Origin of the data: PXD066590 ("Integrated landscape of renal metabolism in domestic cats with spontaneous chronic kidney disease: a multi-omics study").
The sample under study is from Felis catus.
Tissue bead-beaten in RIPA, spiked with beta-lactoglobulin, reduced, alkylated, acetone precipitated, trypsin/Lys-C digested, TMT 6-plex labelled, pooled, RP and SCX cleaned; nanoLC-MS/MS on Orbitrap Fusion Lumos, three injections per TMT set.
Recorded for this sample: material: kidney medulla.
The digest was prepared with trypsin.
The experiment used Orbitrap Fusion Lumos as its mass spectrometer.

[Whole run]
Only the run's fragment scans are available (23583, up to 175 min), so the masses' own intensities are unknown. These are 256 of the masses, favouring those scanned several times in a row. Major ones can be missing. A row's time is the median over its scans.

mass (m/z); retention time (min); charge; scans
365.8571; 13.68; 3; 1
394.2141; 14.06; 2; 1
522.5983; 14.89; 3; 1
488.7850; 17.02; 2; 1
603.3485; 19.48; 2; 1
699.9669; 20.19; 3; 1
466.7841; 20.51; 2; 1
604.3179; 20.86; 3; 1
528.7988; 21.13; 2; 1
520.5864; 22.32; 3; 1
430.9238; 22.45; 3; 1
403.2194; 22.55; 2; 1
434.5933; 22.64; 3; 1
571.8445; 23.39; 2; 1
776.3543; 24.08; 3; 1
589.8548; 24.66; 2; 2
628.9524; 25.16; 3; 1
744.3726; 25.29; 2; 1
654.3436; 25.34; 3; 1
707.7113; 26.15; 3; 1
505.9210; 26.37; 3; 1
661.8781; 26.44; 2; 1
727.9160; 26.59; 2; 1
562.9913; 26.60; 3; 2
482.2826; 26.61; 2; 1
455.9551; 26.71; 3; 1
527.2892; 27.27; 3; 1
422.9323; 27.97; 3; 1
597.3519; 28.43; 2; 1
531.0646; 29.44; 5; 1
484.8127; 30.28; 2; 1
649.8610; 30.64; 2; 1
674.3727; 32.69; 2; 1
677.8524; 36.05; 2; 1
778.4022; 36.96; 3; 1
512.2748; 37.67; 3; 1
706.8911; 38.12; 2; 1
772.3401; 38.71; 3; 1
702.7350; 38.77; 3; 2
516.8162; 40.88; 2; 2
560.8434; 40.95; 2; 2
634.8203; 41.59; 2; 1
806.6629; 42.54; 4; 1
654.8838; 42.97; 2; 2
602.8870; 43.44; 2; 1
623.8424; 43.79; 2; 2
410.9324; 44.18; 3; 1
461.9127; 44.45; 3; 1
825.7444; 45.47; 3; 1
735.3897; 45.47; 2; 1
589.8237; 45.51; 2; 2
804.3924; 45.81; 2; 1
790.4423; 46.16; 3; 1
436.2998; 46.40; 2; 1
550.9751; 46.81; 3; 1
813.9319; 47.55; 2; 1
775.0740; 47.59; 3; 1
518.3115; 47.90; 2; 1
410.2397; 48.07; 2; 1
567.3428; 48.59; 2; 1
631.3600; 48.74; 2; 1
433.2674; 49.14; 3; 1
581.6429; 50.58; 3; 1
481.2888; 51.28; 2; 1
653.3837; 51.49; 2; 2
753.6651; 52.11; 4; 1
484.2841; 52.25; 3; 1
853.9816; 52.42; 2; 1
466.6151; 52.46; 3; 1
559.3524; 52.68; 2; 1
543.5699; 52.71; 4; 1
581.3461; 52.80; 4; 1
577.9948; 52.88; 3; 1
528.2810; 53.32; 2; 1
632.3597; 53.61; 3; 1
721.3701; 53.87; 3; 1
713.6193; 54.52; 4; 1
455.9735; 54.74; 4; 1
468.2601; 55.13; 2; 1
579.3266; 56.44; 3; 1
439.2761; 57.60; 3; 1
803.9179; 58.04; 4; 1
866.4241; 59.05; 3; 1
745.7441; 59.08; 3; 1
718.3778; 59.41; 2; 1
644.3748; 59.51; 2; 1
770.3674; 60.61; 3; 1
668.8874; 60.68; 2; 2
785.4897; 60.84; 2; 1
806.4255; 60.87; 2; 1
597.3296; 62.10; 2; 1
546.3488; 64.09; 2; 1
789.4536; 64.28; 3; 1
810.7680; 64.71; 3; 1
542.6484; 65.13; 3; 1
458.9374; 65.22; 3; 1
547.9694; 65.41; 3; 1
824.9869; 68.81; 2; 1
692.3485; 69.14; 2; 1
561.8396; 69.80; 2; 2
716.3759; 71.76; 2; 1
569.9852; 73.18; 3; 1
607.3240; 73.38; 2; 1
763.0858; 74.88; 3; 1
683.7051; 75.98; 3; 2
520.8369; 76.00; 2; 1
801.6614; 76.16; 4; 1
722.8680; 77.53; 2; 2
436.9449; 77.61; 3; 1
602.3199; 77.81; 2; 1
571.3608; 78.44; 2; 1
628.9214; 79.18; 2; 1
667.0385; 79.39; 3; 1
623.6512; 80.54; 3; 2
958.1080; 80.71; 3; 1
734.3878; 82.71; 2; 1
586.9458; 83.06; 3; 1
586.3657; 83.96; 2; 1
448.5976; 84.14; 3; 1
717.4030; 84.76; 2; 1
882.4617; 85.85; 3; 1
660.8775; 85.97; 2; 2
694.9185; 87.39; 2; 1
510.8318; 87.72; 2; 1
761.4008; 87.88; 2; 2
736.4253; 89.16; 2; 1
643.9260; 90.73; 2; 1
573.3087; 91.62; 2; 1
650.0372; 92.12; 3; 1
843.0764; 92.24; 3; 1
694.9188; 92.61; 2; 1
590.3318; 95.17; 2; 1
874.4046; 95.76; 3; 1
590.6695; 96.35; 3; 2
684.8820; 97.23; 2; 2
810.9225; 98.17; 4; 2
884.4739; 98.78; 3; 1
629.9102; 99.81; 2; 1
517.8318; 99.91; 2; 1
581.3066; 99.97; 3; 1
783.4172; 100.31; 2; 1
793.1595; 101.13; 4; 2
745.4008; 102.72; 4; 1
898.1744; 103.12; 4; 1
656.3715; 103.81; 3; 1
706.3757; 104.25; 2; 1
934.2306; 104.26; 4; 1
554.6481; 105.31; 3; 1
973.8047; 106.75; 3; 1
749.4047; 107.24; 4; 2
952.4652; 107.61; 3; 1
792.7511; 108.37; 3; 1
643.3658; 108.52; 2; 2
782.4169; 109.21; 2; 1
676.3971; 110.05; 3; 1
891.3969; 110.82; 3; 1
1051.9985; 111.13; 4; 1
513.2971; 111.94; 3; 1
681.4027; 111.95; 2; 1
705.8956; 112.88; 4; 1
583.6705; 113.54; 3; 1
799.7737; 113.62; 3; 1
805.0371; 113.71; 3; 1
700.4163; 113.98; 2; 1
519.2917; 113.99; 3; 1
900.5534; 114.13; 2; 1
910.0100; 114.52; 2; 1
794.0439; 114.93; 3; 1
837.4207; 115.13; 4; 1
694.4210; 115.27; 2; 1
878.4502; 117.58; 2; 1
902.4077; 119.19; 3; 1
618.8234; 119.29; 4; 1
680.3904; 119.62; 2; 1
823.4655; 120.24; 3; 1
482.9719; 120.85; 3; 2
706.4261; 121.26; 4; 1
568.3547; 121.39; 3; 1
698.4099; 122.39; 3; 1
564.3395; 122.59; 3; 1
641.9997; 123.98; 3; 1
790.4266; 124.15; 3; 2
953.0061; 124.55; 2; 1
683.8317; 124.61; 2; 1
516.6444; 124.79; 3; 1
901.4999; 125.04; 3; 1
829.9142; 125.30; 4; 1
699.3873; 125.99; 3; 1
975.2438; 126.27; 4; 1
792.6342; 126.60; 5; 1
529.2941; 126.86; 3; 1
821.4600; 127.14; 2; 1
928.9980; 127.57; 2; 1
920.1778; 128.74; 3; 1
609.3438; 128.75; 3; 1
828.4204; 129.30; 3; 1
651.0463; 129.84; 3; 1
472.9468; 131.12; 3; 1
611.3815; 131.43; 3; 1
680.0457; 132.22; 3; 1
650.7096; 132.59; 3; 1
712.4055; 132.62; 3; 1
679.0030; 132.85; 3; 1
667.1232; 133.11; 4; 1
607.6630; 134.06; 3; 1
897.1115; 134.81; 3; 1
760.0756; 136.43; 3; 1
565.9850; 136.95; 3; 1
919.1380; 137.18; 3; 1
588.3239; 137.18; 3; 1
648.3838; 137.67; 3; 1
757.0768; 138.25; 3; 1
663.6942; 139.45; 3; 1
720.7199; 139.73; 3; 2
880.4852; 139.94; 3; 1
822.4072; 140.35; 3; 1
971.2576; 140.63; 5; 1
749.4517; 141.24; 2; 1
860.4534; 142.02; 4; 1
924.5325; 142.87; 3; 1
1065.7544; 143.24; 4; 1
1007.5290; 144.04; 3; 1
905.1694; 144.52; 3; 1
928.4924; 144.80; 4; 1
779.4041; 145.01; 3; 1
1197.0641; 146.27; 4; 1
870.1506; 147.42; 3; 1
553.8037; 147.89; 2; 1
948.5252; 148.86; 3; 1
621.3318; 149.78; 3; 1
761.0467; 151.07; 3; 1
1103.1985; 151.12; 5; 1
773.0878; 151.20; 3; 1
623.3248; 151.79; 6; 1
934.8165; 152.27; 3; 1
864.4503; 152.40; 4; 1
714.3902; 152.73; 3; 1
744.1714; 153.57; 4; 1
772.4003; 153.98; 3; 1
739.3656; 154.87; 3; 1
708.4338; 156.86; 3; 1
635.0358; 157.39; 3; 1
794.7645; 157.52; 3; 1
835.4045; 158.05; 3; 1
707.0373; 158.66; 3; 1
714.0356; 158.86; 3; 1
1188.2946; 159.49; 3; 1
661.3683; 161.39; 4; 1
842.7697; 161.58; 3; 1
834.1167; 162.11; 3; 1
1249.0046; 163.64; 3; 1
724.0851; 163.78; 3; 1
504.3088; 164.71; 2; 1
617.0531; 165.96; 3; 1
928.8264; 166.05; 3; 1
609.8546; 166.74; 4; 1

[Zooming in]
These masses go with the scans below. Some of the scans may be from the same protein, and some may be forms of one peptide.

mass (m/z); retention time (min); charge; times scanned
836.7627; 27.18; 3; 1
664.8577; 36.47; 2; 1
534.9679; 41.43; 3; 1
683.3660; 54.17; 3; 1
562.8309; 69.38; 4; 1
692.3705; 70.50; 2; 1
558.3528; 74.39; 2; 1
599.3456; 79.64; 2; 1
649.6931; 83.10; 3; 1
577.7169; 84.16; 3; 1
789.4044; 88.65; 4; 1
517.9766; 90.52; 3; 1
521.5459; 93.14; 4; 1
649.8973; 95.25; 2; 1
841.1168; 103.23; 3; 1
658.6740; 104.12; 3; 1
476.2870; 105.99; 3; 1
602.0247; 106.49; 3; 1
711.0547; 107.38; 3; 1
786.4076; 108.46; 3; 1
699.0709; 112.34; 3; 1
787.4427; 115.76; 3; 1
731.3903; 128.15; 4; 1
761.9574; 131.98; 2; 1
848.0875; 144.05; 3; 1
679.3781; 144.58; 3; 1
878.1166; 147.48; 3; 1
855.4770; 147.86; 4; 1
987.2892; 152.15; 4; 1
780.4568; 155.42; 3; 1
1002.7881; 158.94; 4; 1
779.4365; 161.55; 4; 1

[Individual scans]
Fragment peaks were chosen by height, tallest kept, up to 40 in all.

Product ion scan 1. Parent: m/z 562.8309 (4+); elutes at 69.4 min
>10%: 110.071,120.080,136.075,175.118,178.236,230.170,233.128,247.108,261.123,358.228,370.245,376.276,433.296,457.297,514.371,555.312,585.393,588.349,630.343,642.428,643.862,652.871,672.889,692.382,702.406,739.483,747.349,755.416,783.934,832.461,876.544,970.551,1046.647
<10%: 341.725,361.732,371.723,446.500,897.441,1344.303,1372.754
Ranking:
* QVK(tmt)PYVEEGLHPQIIIR - 0.99
Ions assigned: 175.12 is y1, 514.37 is y4, 642.43 is y5, 739.48 is y6, 370.25 is y6++, 876.54 is y7, 1046.65 is y9, 588.35 is y10++, 652.87 is y11++, 702.41 is y12++, 783.93 is y13++, 832.46 is y14++, 555.31 is y14+++, 585.39 is b3, 341.73 is b4++, 630.34 is b9++, 1372.75 is b10, 755.42 is b11++, 361.73 is y6-NH3++, 643.86 is y11-H2O++, 233.13 is internal PY-CO, 261.12 is internal PY, 110.07 is imm(H), 136.08 is imm(Y), 230.17 is tag ion

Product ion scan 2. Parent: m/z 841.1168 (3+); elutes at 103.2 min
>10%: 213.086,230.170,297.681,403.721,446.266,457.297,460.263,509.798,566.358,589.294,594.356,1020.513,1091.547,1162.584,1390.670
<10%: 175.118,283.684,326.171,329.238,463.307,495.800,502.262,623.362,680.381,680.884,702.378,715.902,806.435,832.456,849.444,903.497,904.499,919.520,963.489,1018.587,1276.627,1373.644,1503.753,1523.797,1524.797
Ranking:
* (tmt)-VAGHPDIVINNAAGNFISPTER - 0.99
Ions assigned: 175.12 is y1, 502.26 is y4, 589.29 is y5, 702.38 is y6, 849.44 is y7, 963.49 is y8, 1020.51 is y9, 1091.55 is y10, 1162.58 is y11, 1276.63 is y12, 1390.67 is y13, 1503.75 is y14, 329.24 is b1, 457.30 is b3, 594.36 is b4, 297.68 is b4++, 806.44 is b6, 403.72 is b6++, 919.52 is b7, 460.26 is b7++, 1018.59 is b8, 509.80 is b8++, 623.36 is b10++, 680.38 is b11++, 715.90 is b12++, 1373.64 is y13-NH3, 566.36 is a4, 213.09 is internal PD, 326.17 is internal PDI, 230.17 is tag ion, 680.88 is b11++ isotope

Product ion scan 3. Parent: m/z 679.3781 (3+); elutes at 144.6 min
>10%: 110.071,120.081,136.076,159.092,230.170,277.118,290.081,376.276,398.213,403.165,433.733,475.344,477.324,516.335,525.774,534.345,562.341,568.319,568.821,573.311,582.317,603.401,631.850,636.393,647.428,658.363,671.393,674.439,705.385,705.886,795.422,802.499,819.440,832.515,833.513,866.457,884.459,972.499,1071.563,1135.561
Ranking:
* (tmt)-LQEAWDYVQAQVK(tmt) - 0.99
Ions assigned: 376.28 is y1, 475.34 is y2, 603.40 is y3, 674.44 is y4, 802.50 is y5, 671.39 is b4, 972.50 is b6, 1135.56 is b7, 136.08 is imm(Y), 159.09 is imm(W), 230.17 is tag ion

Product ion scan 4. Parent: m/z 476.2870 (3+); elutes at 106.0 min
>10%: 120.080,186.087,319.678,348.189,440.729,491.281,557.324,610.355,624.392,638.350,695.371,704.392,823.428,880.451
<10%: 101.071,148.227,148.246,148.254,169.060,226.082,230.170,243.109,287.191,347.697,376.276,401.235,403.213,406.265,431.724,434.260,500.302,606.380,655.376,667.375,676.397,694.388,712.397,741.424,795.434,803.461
Ranking:
* (tmt)-GNVGFVFTK(tmt) - 0.99
Ions assigned: 376.28 is y1, 624.39 is y3, 287.19 is b1, 401.24 is b2, 500.30 is b3, 557.32 is b4, 704.39 is b5, 803.46 is b6, 606.38 is y3-H2O, 676.40 is a5, 348.19 is internal VFT, 120.08 is imm(F), 230.17 is tag ion

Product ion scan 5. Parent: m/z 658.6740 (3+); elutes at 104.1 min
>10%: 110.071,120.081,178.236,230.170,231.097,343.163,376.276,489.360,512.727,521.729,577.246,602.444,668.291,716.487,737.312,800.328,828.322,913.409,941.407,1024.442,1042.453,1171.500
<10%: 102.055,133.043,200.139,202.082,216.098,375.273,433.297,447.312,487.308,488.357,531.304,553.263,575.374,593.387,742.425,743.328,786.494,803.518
Ranking:
* (tmt)-YC(cam)DC(cam)LTESNLIK(tmt) - 0.99
Ions assigned: 376.28 is y1, 489.36 is y2, 602.44 is y3, 716.49 is y4, 803.52 is y5, 553.26 is b2, 668.29 is b3, 828.32 is b4, 941.41 is b5, 1042.45 is b6, 1171.50 is b7, 786.49 is y5-NH3, 1024.44 is b6-H2O, 800.33 is a4, 913.41 is a5, 202.08 is internal SN, 231.10 is internal TE, 102.06 is imm(E), 133.04 is imm(C(cam)), 230.17 is tag ion

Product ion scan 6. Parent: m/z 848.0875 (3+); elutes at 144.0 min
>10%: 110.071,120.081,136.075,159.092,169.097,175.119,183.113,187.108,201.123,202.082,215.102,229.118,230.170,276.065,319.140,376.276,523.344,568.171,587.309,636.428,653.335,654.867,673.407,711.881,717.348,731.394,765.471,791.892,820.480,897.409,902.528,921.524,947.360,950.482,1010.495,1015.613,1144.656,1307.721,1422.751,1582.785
Ranking:
* (tmt)-LTGATFTHDMEVIFYPGEER - 0.90
Ions assigned: 175.12 is y1, 897.41 is y7, 1010.50 is y8, 673.41 is b5, 820.48 is b6, 921.52 is b7, 587.31 is b9++, 717.35 is b11++, 110.07 is imm(H), 120.08 is imm(F), 136.08 is imm(Y), 230.17 is tag ion

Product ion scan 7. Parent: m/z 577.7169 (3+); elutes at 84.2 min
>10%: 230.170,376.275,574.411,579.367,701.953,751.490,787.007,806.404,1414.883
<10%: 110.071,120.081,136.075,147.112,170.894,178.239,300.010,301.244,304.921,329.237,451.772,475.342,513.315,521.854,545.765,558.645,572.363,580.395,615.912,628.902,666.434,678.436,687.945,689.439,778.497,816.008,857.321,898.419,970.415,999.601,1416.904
Ranking:
* (tmt)-VATALK(tmt)DVVK(tmt) - 0.99
Ions assigned: 376.28 is y1, 475.34 is y2, 574.41 is y3, 689.44 is y4, 580.40 is y6++, 615.91 is y7++, 666.43 is y8++, 701.95 is y9++, 329.24 is b1, 572.36 is b4, 521.85 is b6++, 579.37 is b7++, 628.90 is b8++, 678.44 is b9++, 301.24 is a1, 230.17 is tag ion

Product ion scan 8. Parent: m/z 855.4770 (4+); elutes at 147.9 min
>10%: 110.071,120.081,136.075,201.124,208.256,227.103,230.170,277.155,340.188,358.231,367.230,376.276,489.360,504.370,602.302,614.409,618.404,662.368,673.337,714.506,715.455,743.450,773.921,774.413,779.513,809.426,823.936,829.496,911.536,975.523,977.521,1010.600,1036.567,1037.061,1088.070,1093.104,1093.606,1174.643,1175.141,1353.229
Ranking:
* (tmt)-GLLTEPAVNSYLLAERDIYLENPEIK(tmt) - 0.90
Ions assigned: 376.28 is y1, 489.36 is y2, 618.40 is y3, 715.46 is y4, 358.23 is y4++, 829.50 is y5, 614.41 is b4, 743.45 is b5, 911.54 is b7, 1010.60 is b8, 1036.57 is b17++, 1093.10 is b18++, 1174.64 is b19++, 227.10 is internal EP, 277.16 is internal YL, 340.19 is internal PEI, 136.08 is imm(Y), 230.17 is tag ion, 1037.06 is b17++ isotope, 1093.61 is b18++ isotope, 1175.14 is b19++ isotope

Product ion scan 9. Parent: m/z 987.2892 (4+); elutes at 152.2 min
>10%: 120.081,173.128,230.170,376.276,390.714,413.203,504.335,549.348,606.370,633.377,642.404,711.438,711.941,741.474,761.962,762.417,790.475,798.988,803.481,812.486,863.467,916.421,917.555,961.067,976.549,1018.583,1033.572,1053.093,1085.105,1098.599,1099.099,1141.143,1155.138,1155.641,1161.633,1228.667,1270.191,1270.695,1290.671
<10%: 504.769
Ranking:
* (tmt)-LVAEVSLRNPLTTPLSDC(cam)IFTVEGAGLTEEQK(tmt) - 0.99
Ions assigned: 376.28 is y1, 504.34 is y2, 633.38 is y3, 762.42 is y4, 863.47 is y5, 976.55 is y6, 1033.57 is y7, 1161.63 is y9, 1290.67 is y10, 642.40 is b4, 741.47 is b5, 549.35 is b8++, 606.37 is b9++, 711.44 is b11++, 761.96 is b12++, 812.49 is b13++, 917.56 is b15++, 961.07 is b16++, 1018.58 is b17++, 1098.60 is b18++, 1155.14 is b19++, 1228.67 is b20++, 803.48 is b13-H2O++, 1270.19 is b21-H2O++, 1270.70 is b21-NH3++, 413.20 is internal PLSD, 120.08 is imm(F), 230.17 is tag ion, 711.94 is b11++ isotope, 1099.10 is b18++ isotope, 1155.64 is b19++ isotope

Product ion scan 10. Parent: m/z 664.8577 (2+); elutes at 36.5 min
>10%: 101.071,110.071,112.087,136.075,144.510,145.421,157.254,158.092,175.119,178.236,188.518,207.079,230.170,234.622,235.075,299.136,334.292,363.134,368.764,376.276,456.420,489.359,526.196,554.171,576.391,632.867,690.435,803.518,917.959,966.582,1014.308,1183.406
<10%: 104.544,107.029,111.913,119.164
Ranking:
* M(ox)SQYLNSLK(tmt) - 0.99
Ions assigned: 376.28 is y1, 489.36 is y2, 576.39 is y3, 690.44 is y4, 803.52 is y5, 966.58 is y6, 235.08 is b2, 363.13 is b3, 526.20 is b4, 299.14 is b3-CH4SO, 207.08 is a2, 101.07 is imm(Q), 136.08 is imm(Y), 230.17 is tag ion

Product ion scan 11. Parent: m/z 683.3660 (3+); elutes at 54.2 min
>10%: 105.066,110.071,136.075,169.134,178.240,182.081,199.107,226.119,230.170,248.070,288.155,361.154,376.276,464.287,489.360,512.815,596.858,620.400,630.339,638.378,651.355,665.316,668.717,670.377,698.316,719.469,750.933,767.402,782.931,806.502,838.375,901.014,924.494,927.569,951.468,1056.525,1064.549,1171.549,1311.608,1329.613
Ranking:
* SC(cam)ILRPGGSQDASVMLK(tmt) - 0.99
Ions assigned: 376.28 is y1, 489.36 is y2, 620.40 is y3, 719.47 is y4, 806.50 is y5, 901.01 is y15++, 248.07 is b2, 361.15 is b3, 630.34 is b5, 1056.53 is b10, 1171.55 is b11, 1329.61 is b13, 665.32 is b13++, 1311.61 is b13-H2O, 230.17 is tag ion

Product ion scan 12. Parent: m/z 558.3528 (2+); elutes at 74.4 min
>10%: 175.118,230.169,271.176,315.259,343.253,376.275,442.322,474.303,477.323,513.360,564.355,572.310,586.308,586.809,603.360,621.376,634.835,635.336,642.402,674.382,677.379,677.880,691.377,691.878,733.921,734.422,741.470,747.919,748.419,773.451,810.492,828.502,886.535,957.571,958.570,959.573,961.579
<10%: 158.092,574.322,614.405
Ranking:
* (tmt)-LVAEVSLR - 0.99
Ions assigned: 175.12 is y1, 474.30 is y4, 674.38 is y6, 773.45 is y7, 343.25 is b1, 442.32 is b2, 513.36 is b3, 642.40 is b4, 741.47 is b5, 828.50 is b6, 158.09 is y1-NH3, 271.18 is y2-NH3, 810.49 is b6-H2O, 315.26 is a1, 614.41 is a4, 230.17 is tag ion

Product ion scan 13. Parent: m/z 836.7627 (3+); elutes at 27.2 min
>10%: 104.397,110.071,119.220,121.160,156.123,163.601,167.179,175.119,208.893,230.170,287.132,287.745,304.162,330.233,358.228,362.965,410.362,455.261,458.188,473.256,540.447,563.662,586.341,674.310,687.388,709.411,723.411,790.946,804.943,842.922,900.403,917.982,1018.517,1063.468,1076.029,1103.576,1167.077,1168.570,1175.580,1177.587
Ranking:
* (tmt)-QDITHTYK(tmt)YPEGSPEER - 0.99
Ions assigned: 175.12 is y1, 304.16 is y2, 674.31 is y6, 900.40 is y8, 1063.47 is y9, 842.92 is y12++, 1018.52 is y15++, 1076.03 is y16++, 358.23 is b1, 473.26 is b2, 586.34 is b3, 687.39 is b4, 723.41 is b8++, 804.94 is b9++, 917.98 is b11++, 287.13 is y2-NH3, 330.23 is a1, 110.07 is imm(H), 230.17 is tag ion

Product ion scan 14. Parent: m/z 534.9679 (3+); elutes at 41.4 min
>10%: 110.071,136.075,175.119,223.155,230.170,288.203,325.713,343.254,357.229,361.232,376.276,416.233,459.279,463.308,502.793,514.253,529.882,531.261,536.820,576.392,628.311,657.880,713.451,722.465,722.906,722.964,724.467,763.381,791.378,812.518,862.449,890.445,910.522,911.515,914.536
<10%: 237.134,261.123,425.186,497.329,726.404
Ranking:
* (tmt)-ADDPYVHLSK(tmt) - 0.99
Ions assigned: 376.28 is y1, 463.31 is y2, 576.39 is y3, 713.45 is y4, 357.23 is y4++, 812.52 is y5, 536.82 is y7++, 416.23 is b2, 531.26 is b3, 628.31 is b4, 791.38 is b5, 890.45 is b6, 514.25 is b7++, 223.16 is y2-H2O++, 763.38 is a5, 862.45 is a6, 237.13 is internal VH, 261.12 is internal PY, 110.07 is imm(H), 136.08 is imm(Y), 230.17 is tag ion

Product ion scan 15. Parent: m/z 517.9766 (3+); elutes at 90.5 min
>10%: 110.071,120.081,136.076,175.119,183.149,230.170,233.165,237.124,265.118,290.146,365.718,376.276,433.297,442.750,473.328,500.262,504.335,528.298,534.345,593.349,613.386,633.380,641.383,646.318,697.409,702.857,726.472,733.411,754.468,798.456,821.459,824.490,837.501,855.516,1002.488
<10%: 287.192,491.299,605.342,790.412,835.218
Ranking:
* (tmt)-GPSGLLTYTGK(tmt) - 0.99
Ions assigned: 376.28 is y1, 433.30 is y2, 534.35 is y3, 697.41 is y4, 798.46 is y5, 287.19 is b1, 528.30 is b4, 641.38 is b5, 754.47 is b6, 855.52 is b7, 837.50 is b7-H2O, 613.39 is a5, 726.47 is a6, 237.12 is internal TY-CO, 265.12 is internal TY, 136.08 is imm(Y), 230.17 is tag ion

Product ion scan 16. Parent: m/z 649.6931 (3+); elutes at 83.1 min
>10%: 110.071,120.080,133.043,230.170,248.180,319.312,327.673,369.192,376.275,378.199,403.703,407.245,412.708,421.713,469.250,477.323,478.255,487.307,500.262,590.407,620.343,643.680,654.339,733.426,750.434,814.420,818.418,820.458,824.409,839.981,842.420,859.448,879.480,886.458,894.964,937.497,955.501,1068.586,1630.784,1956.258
Ranking:
* (tmt)-HATDTSLIEC(cam)LTK(tmt) - 0.99
Ions assigned: 376.28 is y1, 477.32 is y2, 590.41 is y3, 750.43 is y4, 879.48 is y5, 654.34 is b4, 327.67 is b4++, 378.20 is b5++, 842.42 is b6, 421.71 is b6++, 955.50 is b7, 478.26 is b7++, 1068.59 is b8, 369.19 is b5-H2O++, 824.41 is b6-H2O, 412.71 is b6-H2O++, 937.50 is b7-H2O, 469.25 is b7-H2O++, 814.42 is a6, 110.07 is imm(H), 133.04 is imm(C(cam)), 230.17 is tag ion

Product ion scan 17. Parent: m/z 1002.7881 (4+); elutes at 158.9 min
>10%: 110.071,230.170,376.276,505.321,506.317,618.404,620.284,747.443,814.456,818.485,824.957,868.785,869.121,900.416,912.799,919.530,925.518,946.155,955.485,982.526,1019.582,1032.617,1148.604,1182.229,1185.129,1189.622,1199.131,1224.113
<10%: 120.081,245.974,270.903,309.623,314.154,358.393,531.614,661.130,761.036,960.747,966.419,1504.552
Ranking:
* (tmt)-YLPELMAEK(tmt)DSLDPSFTHAMQLLTAEIEK(tmt) - 0.90
Ions assigned: 376.28 is y1, 505.32 is y2, 618.40 is y3, 747.44 is y4, 818.49 is y5, 919.53 is y6, 1032.62 is y7, 506.32 is b2, 824.96 is b10++, 982.53 is b13++, 868.79 is b19+++, 1189.62 is b17-H2O++, 110.07 is imm(H), 120.08 is imm(F), 230.17 is tag ion, 869.12 is b19+++ isotope

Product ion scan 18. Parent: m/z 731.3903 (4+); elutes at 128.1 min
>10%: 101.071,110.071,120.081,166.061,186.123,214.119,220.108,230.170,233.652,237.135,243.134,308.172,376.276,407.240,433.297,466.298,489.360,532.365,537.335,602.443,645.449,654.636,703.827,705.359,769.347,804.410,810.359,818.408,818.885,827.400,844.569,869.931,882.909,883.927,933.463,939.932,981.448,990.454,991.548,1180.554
Ranking:
* VHAVQC(cam)DVRDPEMVQNTVLELIK(tmt) - 0.99
Ions assigned: 376.28 is y1, 489.36 is y2, 602.44 is y3, 844.57 is y5, 237.14 is b2, 308.17 is b3, 407.24 is b4, 810.36 is b7, 1180.55 is b10, 703.83 is b12++, 769.35 is b13++, 818.89 is b14++, 882.91 is b15++, 939.93 is b16++, 990.45 is b17++, 981.45 is b17-H2O++, 243.13 is internal LE, 101.07 is imm(Q), 110.07 is imm(H), 230.17 is tag ion

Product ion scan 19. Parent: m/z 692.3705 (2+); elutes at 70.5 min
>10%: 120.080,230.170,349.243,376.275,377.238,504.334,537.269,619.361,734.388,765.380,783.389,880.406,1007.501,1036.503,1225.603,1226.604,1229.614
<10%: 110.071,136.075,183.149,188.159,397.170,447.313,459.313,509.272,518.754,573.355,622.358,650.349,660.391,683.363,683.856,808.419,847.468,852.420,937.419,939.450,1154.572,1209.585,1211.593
Ranking: unknown

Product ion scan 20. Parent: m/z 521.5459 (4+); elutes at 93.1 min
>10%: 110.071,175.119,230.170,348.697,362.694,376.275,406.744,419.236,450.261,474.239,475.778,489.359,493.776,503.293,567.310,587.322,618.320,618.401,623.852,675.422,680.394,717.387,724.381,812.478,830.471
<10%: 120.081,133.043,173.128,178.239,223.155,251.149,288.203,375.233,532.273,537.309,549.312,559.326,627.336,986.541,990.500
Ranking:
* (tmt)-EDLHILFSSHGEIK(tmt) - 0.99
Ions assigned: 376.28 is y1, 489.36 is y2, 618.40 is y3, 675.42 is y4, 812.48 is y5, 406.74 is y5++, 450.26 is y6++, 986.54 is y7, 493.78 is y7++, 567.31 is y8++, 623.85 is y9++, 680.39 is y10++, 537.31 is y12+++, 474.24 is b2, 587.32 is b3, 724.38 is b4, 362.69 is b4++, 419.24 is b5++, 475.78 is b6++, 549.31 is b7++, 532.27 is b12+++, 627.34 is b9-H2O++, 559.33 is a3, 223.16 is internal LH-CO, 251.15 is internal LH, 110.07 is imm(H), 120.08 is imm(F), 230.17 is tag ion

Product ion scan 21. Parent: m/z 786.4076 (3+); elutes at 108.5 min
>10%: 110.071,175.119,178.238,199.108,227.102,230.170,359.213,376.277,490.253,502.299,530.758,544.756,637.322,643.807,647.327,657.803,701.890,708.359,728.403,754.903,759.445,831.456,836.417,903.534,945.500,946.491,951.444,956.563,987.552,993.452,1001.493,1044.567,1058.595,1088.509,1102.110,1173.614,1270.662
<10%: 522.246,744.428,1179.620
Ranking:
* (tmt)-LTVTDLDAPNSPAWHATYR - 0.90
Ions assigned: 175.12 is y1, 647.33 is y5, 1001.49 is y8, 1088.51 is y9, 759.45 is b5, 987.55 is b7, 1058.60 is b8, 110.07 is imm(H), 230.17 is tag ion
Probably co-isolated: (tmt)-EMFAQDHPEVNSLEEVVR/3 at m/z 786.72, with 490.25 is b2, 502.30 is y4, 637.32 is b3, 708.36 is b4, 744.43 is y6, 831.46 is y7, 836.42 is b5, 945.50 is y8, 951.44 is b6, 1044.57 is y9, 1173.61 is y10, 1270.66 is y11

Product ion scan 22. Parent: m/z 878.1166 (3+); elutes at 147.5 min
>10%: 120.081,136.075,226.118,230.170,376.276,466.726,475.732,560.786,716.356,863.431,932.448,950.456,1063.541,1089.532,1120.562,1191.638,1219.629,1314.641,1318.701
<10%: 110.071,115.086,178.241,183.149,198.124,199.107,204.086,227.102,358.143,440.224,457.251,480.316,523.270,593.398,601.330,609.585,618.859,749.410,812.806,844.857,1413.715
Ranking:
* (tmt)-GWAGDFSLGVVPQPEATFSPGQR - 0.90
Ions assigned: 457.25 is y4, 1089.53 is y10, 1314.64 is y12, 1413.72 is y13, 601.33 is b4, 716.36 is b5, 863.43 is b6, 950.46 is b7, 1063.54 is b8, 1120.56 is b9, 1219.63 is b10, 1318.70 is b11, 440.22 is y4-NH3, 932.45 is b7-H2O, 1191.64 is a10, 198.12 is internal PQ-CO, 199.11 is internal PE-CO, 226.12 is internal PQ, 227.10 is internal PE, 120.08 is imm(F), 230.17 is tag ion

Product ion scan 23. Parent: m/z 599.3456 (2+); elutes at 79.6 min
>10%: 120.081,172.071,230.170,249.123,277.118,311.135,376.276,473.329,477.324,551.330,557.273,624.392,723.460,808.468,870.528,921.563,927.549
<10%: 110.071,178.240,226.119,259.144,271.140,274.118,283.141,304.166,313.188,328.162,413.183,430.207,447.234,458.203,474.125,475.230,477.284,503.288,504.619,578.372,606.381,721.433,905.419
Compared with scan 4, the neutral mass is about 229.16 Da lighter. The peaks in common include that scan's y1 and y3. Moved by the same mass: that scan's b2 to 172.07, b3 to 271.14, b4 to 328.16, b5 to 475.23.
Ranking:
* GNVGFVFTK(tmt) - 0.99
Ions assigned: 376.28 is y1, 477.32 is y2, 624.39 is y3, 723.46 is y4, 870.53 is y5, 927.55 is y6, 172.07 is b2, 271.14 is b3, 328.16 is b4, 475.23 is b5, 606.38 is y3-H2O, 311.14 is b4-NH3, 458.20 is b5-NH3, 557.27 is b6-NH3, 447.23 is a5, 249.12 is internal FT, 304.17 is internal VGF, 120.08 is imm(F), 230.17 is tag ion

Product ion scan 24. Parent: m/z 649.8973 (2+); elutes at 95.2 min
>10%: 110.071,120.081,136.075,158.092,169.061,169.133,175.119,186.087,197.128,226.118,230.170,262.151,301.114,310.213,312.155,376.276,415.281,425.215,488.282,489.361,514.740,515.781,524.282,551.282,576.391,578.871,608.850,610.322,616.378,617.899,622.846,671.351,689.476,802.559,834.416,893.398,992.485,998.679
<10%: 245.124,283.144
Ranking:
* NADPVLISLK(tmt) - 0.99
Ions assigned: 376.28 is y1, 489.36 is y2, 576.39 is y3, 689.48 is y4, 802.56 is y5, 998.68 is y7, 186.09 is b2, 301.11 is b3, 610.32 is b6, 169.06 is b2-NH3, 158.09 is a2, 310.21 is internal PVL, 312.16 is internal DPV, 230.17 is tag ion

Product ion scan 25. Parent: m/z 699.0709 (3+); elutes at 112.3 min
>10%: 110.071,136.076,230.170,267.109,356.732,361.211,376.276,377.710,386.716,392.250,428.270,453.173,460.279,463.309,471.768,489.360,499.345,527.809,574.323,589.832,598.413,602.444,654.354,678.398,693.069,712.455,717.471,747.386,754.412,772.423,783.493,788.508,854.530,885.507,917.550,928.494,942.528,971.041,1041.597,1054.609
Ranking:
* (tmt)-MVNPTLGVHEADLLK(tmt) - 0.99
Ions assigned: 376.28 is y1, 489.36 is y2, 602.44 is y3, 717.47 is y4, 788.51 is y5, 917.55 is y6, 1054.61 is y7, 527.81 is y7++, 361.21 is b1, 460.28 is b2, 574.32 is b3, 772.42 is b5, 885.51 is b6, 942.53 is b7, 1041.60 is b8, 589.83 is b9++, 654.35 is b10++, 747.39 is b12++, 754.41 is b5-H2O, 693.07 is prec-H2O+++, 267.11 is internal HE, 453.17 is internal HEAD, 110.07 is imm(H), 230.17 is tag ion

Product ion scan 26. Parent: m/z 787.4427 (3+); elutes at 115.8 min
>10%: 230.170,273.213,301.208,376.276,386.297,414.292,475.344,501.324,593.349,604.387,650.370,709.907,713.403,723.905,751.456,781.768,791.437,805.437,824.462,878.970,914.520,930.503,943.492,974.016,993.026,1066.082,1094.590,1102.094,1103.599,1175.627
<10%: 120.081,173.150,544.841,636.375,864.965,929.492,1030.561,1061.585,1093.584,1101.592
Ranking:
* (tmt)-AISPDK(tmt)DNFYFEVK(tmt) - 0.99
Ions assigned: 376.28 is y1, 475.34 is y2, 604.39 is y3, 751.46 is y4, 914.52 is y5, 1061.59 is y6, 1175.63 is y7, 824.46 is y9++, 930.50 is y11++, 974.02 is y12++, 1030.56 is y13++, 301.21 is b1, 414.29 is b2, 501.32 is b3, 713.40 is b5, 593.35 is b7++, 650.37 is b8++, 723.91 is b9++, 805.44 is b10++, 878.97 is b11++, 943.49 is b12++, 993.03 is b13++, 273.21 is a1, 386.30 is a2, 781.77 is prec-NH3+++, 120.08 is imm(F), 230.17 is tag ion

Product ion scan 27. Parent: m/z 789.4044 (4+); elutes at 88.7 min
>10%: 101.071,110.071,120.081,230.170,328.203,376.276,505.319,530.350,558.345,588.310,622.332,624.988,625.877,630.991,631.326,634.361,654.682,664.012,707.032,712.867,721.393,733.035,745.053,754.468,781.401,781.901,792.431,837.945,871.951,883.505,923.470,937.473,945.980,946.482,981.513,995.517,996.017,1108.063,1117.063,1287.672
Ranking:
* (tmt)-AASVPVEFQEHHLSEVQNMASEEK(tmt) - 0.99
Ions assigned: 376.28 is y1, 505.32 is y2, 634.36 is y3, 721.39 is y4, 792.43 is y5, 923.47 is y6, 558.35 is b4, 754.47 is b6, 883.51 is b7, 1287.67 is b10, 712.87 is b11++, 781.40 is b12++, 837.95 is b13++, 945.98 is b15++, 630.99 is b15+++, 995.52 is b16++, 664.01 is b16+++, 937.47 is b15-NH3++, 530.35 is a4, 101.07 is imm(Q), 110.07 is imm(H), 120.08 is imm(F), 230.17 is tag ion, 631.33 is b15+++ isotope, 781.90 is b12++ isotope

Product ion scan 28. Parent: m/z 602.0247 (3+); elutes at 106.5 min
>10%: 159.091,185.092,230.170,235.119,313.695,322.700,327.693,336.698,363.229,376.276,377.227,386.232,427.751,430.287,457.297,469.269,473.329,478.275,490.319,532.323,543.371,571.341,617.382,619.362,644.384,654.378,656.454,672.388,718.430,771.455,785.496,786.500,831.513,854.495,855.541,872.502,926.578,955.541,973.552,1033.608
Ranking:
* (tmt)-AGVNTVTTLVENK(tmt) - 0.99
Ions assigned: 376.28 is y1, 490.32 is y2, 619.36 is y3, 718.43 is y4, 831.51 is y5, 1033.61 is y7, 457.30 is b3, 571.34 is b4, 672.39 is b5, 771.46 is b6, 872.50 is b7, 973.55 is b8, 654.38 is b5-H2O, 854.50 is b7-H2O, 955.54 is b8-H2O, 230.17 is tag ion
Probably co-isolated: (tmt)-TVIIEQSWGSPK(tmt)/3 at m/z 601.69, with 430.29 is b2, 473.33 is y2, 543.37 is b3, 617.38 is y4, 656.45 is b4, 785.50 is b5

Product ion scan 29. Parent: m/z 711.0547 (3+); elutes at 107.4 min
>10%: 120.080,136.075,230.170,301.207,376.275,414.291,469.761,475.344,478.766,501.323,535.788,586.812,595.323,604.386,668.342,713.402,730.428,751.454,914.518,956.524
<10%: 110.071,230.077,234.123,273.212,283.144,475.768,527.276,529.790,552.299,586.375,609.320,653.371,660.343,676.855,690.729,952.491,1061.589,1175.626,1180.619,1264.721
Relative to scan 26, the neutral mass is about 229.16 Da lighter. Shared peaks include that scan's y1, y2, y3, y4, y5, y6 and y7. Moved by the same mass, divided by the ion's charge: that scan's b7++ to 478.77, b8++ to 535.79, b9++ to 609.32.
Ranking:
* AISPDK(tmt)DNFYFEVK(tmt) - 0.99
Ions assigned: 376.28 is y1, 475.34 is y2, 604.39 is y3, 751.45 is y4, 914.52 is y5, 1061.59 is y6, 1175.63 is y7, 956.52 is b7, 478.77 is b7++, 535.79 is b8++, 609.32 is b9++, 586.38 is y3-H2O, 469.76 is b7-H2O++, 527.28 is b8-NH3++, 230.08 is internal DN, 120.08 is imm(F), 136.08 is imm(Y), 230.17 is tag ion

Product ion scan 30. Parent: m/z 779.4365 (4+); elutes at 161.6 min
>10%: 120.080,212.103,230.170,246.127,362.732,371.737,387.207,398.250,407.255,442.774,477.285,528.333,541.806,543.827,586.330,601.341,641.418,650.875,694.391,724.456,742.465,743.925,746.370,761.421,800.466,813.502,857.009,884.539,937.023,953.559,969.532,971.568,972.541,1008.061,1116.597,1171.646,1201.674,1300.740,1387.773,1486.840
Ranking:
* (tmt)-INALTAASEAAC(cam)LIVSVDETIK(tmt)NPR - 0.99
Ions assigned: 543.83 is y7++, 1201.67 is y8, 601.34 is y8++, 1300.74 is y9, 650.88 is y9++, 1387.77 is y10, 694.39 is y10++, 1486.84 is y11, 743.93 is y11++, 800.47 is y12++, 857.01 is y13++, 937.02 is y14++, 972.54 is y15++, 1008.06 is y16++, 528.33 is b3, 641.42 is b4, 742.47 is b5, 813.50 is b6, 884.54 is b7, 971.57 is b8, 1171.65 is b10, 724.46 is b5-H2O, 953.56 is b8-H2O, 212.10 is internal NP, 387.21 is internal C(cam)LI, 230.17 is tag ion

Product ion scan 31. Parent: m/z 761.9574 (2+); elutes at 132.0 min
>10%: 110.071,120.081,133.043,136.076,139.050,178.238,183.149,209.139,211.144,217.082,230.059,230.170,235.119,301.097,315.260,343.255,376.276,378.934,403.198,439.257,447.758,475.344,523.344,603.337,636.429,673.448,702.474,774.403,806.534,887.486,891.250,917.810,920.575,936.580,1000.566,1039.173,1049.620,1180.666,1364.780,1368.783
Ranking:
* (tmt)-IMENGLLFK(tmt) - 0.99
Ions assigned: 376.28 is y1, 523.34 is y2, 636.43 is y3, 806.53 is y5, 920.58 is y6, 1049.62 is y7, 1180.67 is y8, 343.26 is b1, 603.34 is b3, 774.40 is b5, 887.49 is b6, 1000.57 is b7, 315.26 is a1, 120.08 is imm(F), 230.17 is tag ion

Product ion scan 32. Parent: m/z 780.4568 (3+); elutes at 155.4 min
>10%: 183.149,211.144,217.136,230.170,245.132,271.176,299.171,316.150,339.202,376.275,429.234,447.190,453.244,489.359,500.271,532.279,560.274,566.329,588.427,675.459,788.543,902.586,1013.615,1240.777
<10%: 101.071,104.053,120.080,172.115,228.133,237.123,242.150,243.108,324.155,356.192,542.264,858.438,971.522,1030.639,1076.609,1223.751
Ranking:
* MISDLIAGGIQPLQNLSVLK(tmt) - 0.99
Ions assigned: 376.28 is y1, 489.36 is y2, 588.43 is y3, 675.46 is y4, 788.54 is y5, 902.59 is y6, 1030.64 is y7, 1240.78 is y9, 245.13 is b2, 447.19 is b4, 560.27 is b5, 858.44 is b9, 971.52 is b10, 1013.62 is y7-NH3, 1223.75 is y9-NH3, 542.26 is b5-H2O, 217.14 is a2, 532.28 is a5, 183.15 is internal PL-CO, 211.14 is internal PL, 228.13 is internal NL, 242.15 is internal IQ, 243.11 is internal QN, 299.17 is internal GIQ, 316.15 is internal ISD, 339.20 is internal IQP, 356.19 is internal LQN, 429.23 is internal ISDL, 453.24 is internal PLQN, 566.33 is internal PLQNL, 101.07 is imm(Q), 104.05 is imm(M), 230.17 is tag ion

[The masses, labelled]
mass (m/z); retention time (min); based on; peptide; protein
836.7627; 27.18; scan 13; (tmt)-QDITHTYK(tmt)YPEGSPEER; TGM2
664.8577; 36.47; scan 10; M(ox)SQYLNSLK(tmt); CYB5R1
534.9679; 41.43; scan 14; (tmt)-ADDPYVHLSK(tmt); ABCF1
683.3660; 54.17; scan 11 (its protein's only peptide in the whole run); SC(cam)ILRPGGSQDASVMLK(tmt); THOP1 (rests on one peptide)
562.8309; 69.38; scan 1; QVK(tmt)PYVEEGLHPQIIIR; CCT7
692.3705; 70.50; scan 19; unknown; -
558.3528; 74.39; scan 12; (tmt)-LVAEVSLR; TGM2
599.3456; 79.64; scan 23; GNVGFVFTK(tmt); RPLP0
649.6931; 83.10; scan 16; (tmt)-HATDTSLIEC(cam)LTK(tmt); ANK2
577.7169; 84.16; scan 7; (tmt)-VATALK(tmt)DVVK(tmt); PDIA6
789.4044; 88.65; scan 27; (tmt)-AASVPVEFQEHHLSEVQNMASEEK(tmt); IDH3B
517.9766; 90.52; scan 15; (tmt)-GPSGLLTYTGK(tmt); CYB5R1
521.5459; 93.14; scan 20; (tmt)-EDLHILFSSHGEIK(tmt); SSB
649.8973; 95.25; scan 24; NADPVLISLK(tmt); Coronin (A0ABI8A3Z4)
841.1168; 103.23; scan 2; (tmt)-VAGHPDIVINNAAGNFISPTER; NADK
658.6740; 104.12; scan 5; (tmt)-YC(cam)DC(cam)LTESNLIK(tmt); TGM2
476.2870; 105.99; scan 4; (tmt)-GNVGFVFTK(tmt); RPLP0
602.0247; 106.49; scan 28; (tmt)-AGVNTVTTLVENK(tmt); RPL7A
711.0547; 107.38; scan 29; AISPDK(tmt)DNFYFEVK(tmt); NNT
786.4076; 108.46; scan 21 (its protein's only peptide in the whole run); (tmt)-LTVTDLDAPNSPAWHATYR; CDH3 (rests on one peptide)
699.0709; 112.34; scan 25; (tmt)-MVNPTLGVHEADLLK(tmt); NNT
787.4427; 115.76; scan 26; (tmt)-AISPDK(tmt)DNFYFEVK(tmt); NNT
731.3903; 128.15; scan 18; VHAVQC(cam)DVRDPEMVQNTVLELIK(tmt); NADK
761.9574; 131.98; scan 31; (tmt)-IMENGLLFK(tmt); GPD1L
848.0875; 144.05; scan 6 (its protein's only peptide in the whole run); (tmt)-LTGATFTHDMEVIFYPGEER; NID2 (rests on one peptide)
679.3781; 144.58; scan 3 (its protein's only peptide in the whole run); (tmt)-LQEAWDYVQAQVK(tmt); CD82 (rests on one peptide)
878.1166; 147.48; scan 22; (tmt)-GWAGDFSLGVVPQPEATFSPGQR; TNKS1BP1
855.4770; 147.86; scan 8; (tmt)-GLLTEPAVNSYLLAERDIYLENPEIK(tmt); TGM2
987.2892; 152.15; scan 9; (tmt)-LVAEVSLRNPLTTPLSDC(cam)IFTVEGAGLTEEQK(tmt); TGM2
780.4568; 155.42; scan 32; MISDLIAGGIQPLQNLSVLK(tmt); GSTZ1
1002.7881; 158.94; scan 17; (tmt)-YLPELMAEK(tmt)DSLDPSFTHAMQLLTAEIEK(tmt); KHDRBS1
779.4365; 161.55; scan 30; (tmt)-INALTAASEAAC(cam)LIVSVDETIK(tmt)NPR; CCT7

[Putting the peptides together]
- Scans 1 and 30: 2 peptides of T-complex protein 1 subunit eta (CCT7, A0ABI7X8I1). These scans cover residues 107-123 and 500-524 of its 543 residues.
- Scans 2 and 18: 2 peptides of 2,4-dienoyl-CoA reductase 1 (NADK, A0ABI7YMC4). These scans cover residues 308-352 of its 532 residues.
- Scans 5, 8, 9, 12 and 13: 5 peptides of Protein-glutamine gamma-glutamyltransferase 2 (TGM2, A0ABI7XZM1). These scans cover residues 540-556, 654-665, 668-693 and 706-737 of its 790 residues.
- Scans 10 and 15: 2 peptides of NADH-cytochrome b5 reductase (CYB5R1, A0ABI7XJ57). These scans cover residues 131-139 and 148-158 of its 305 residues.
- Scans 25, 26 and 29: 2 peptides of proton-translocating NAD(P)(+) transhydrogenase (NNT, A0ABI7ZK95). These scans cover residues 134-148 and 400-413 of its 1088 residues.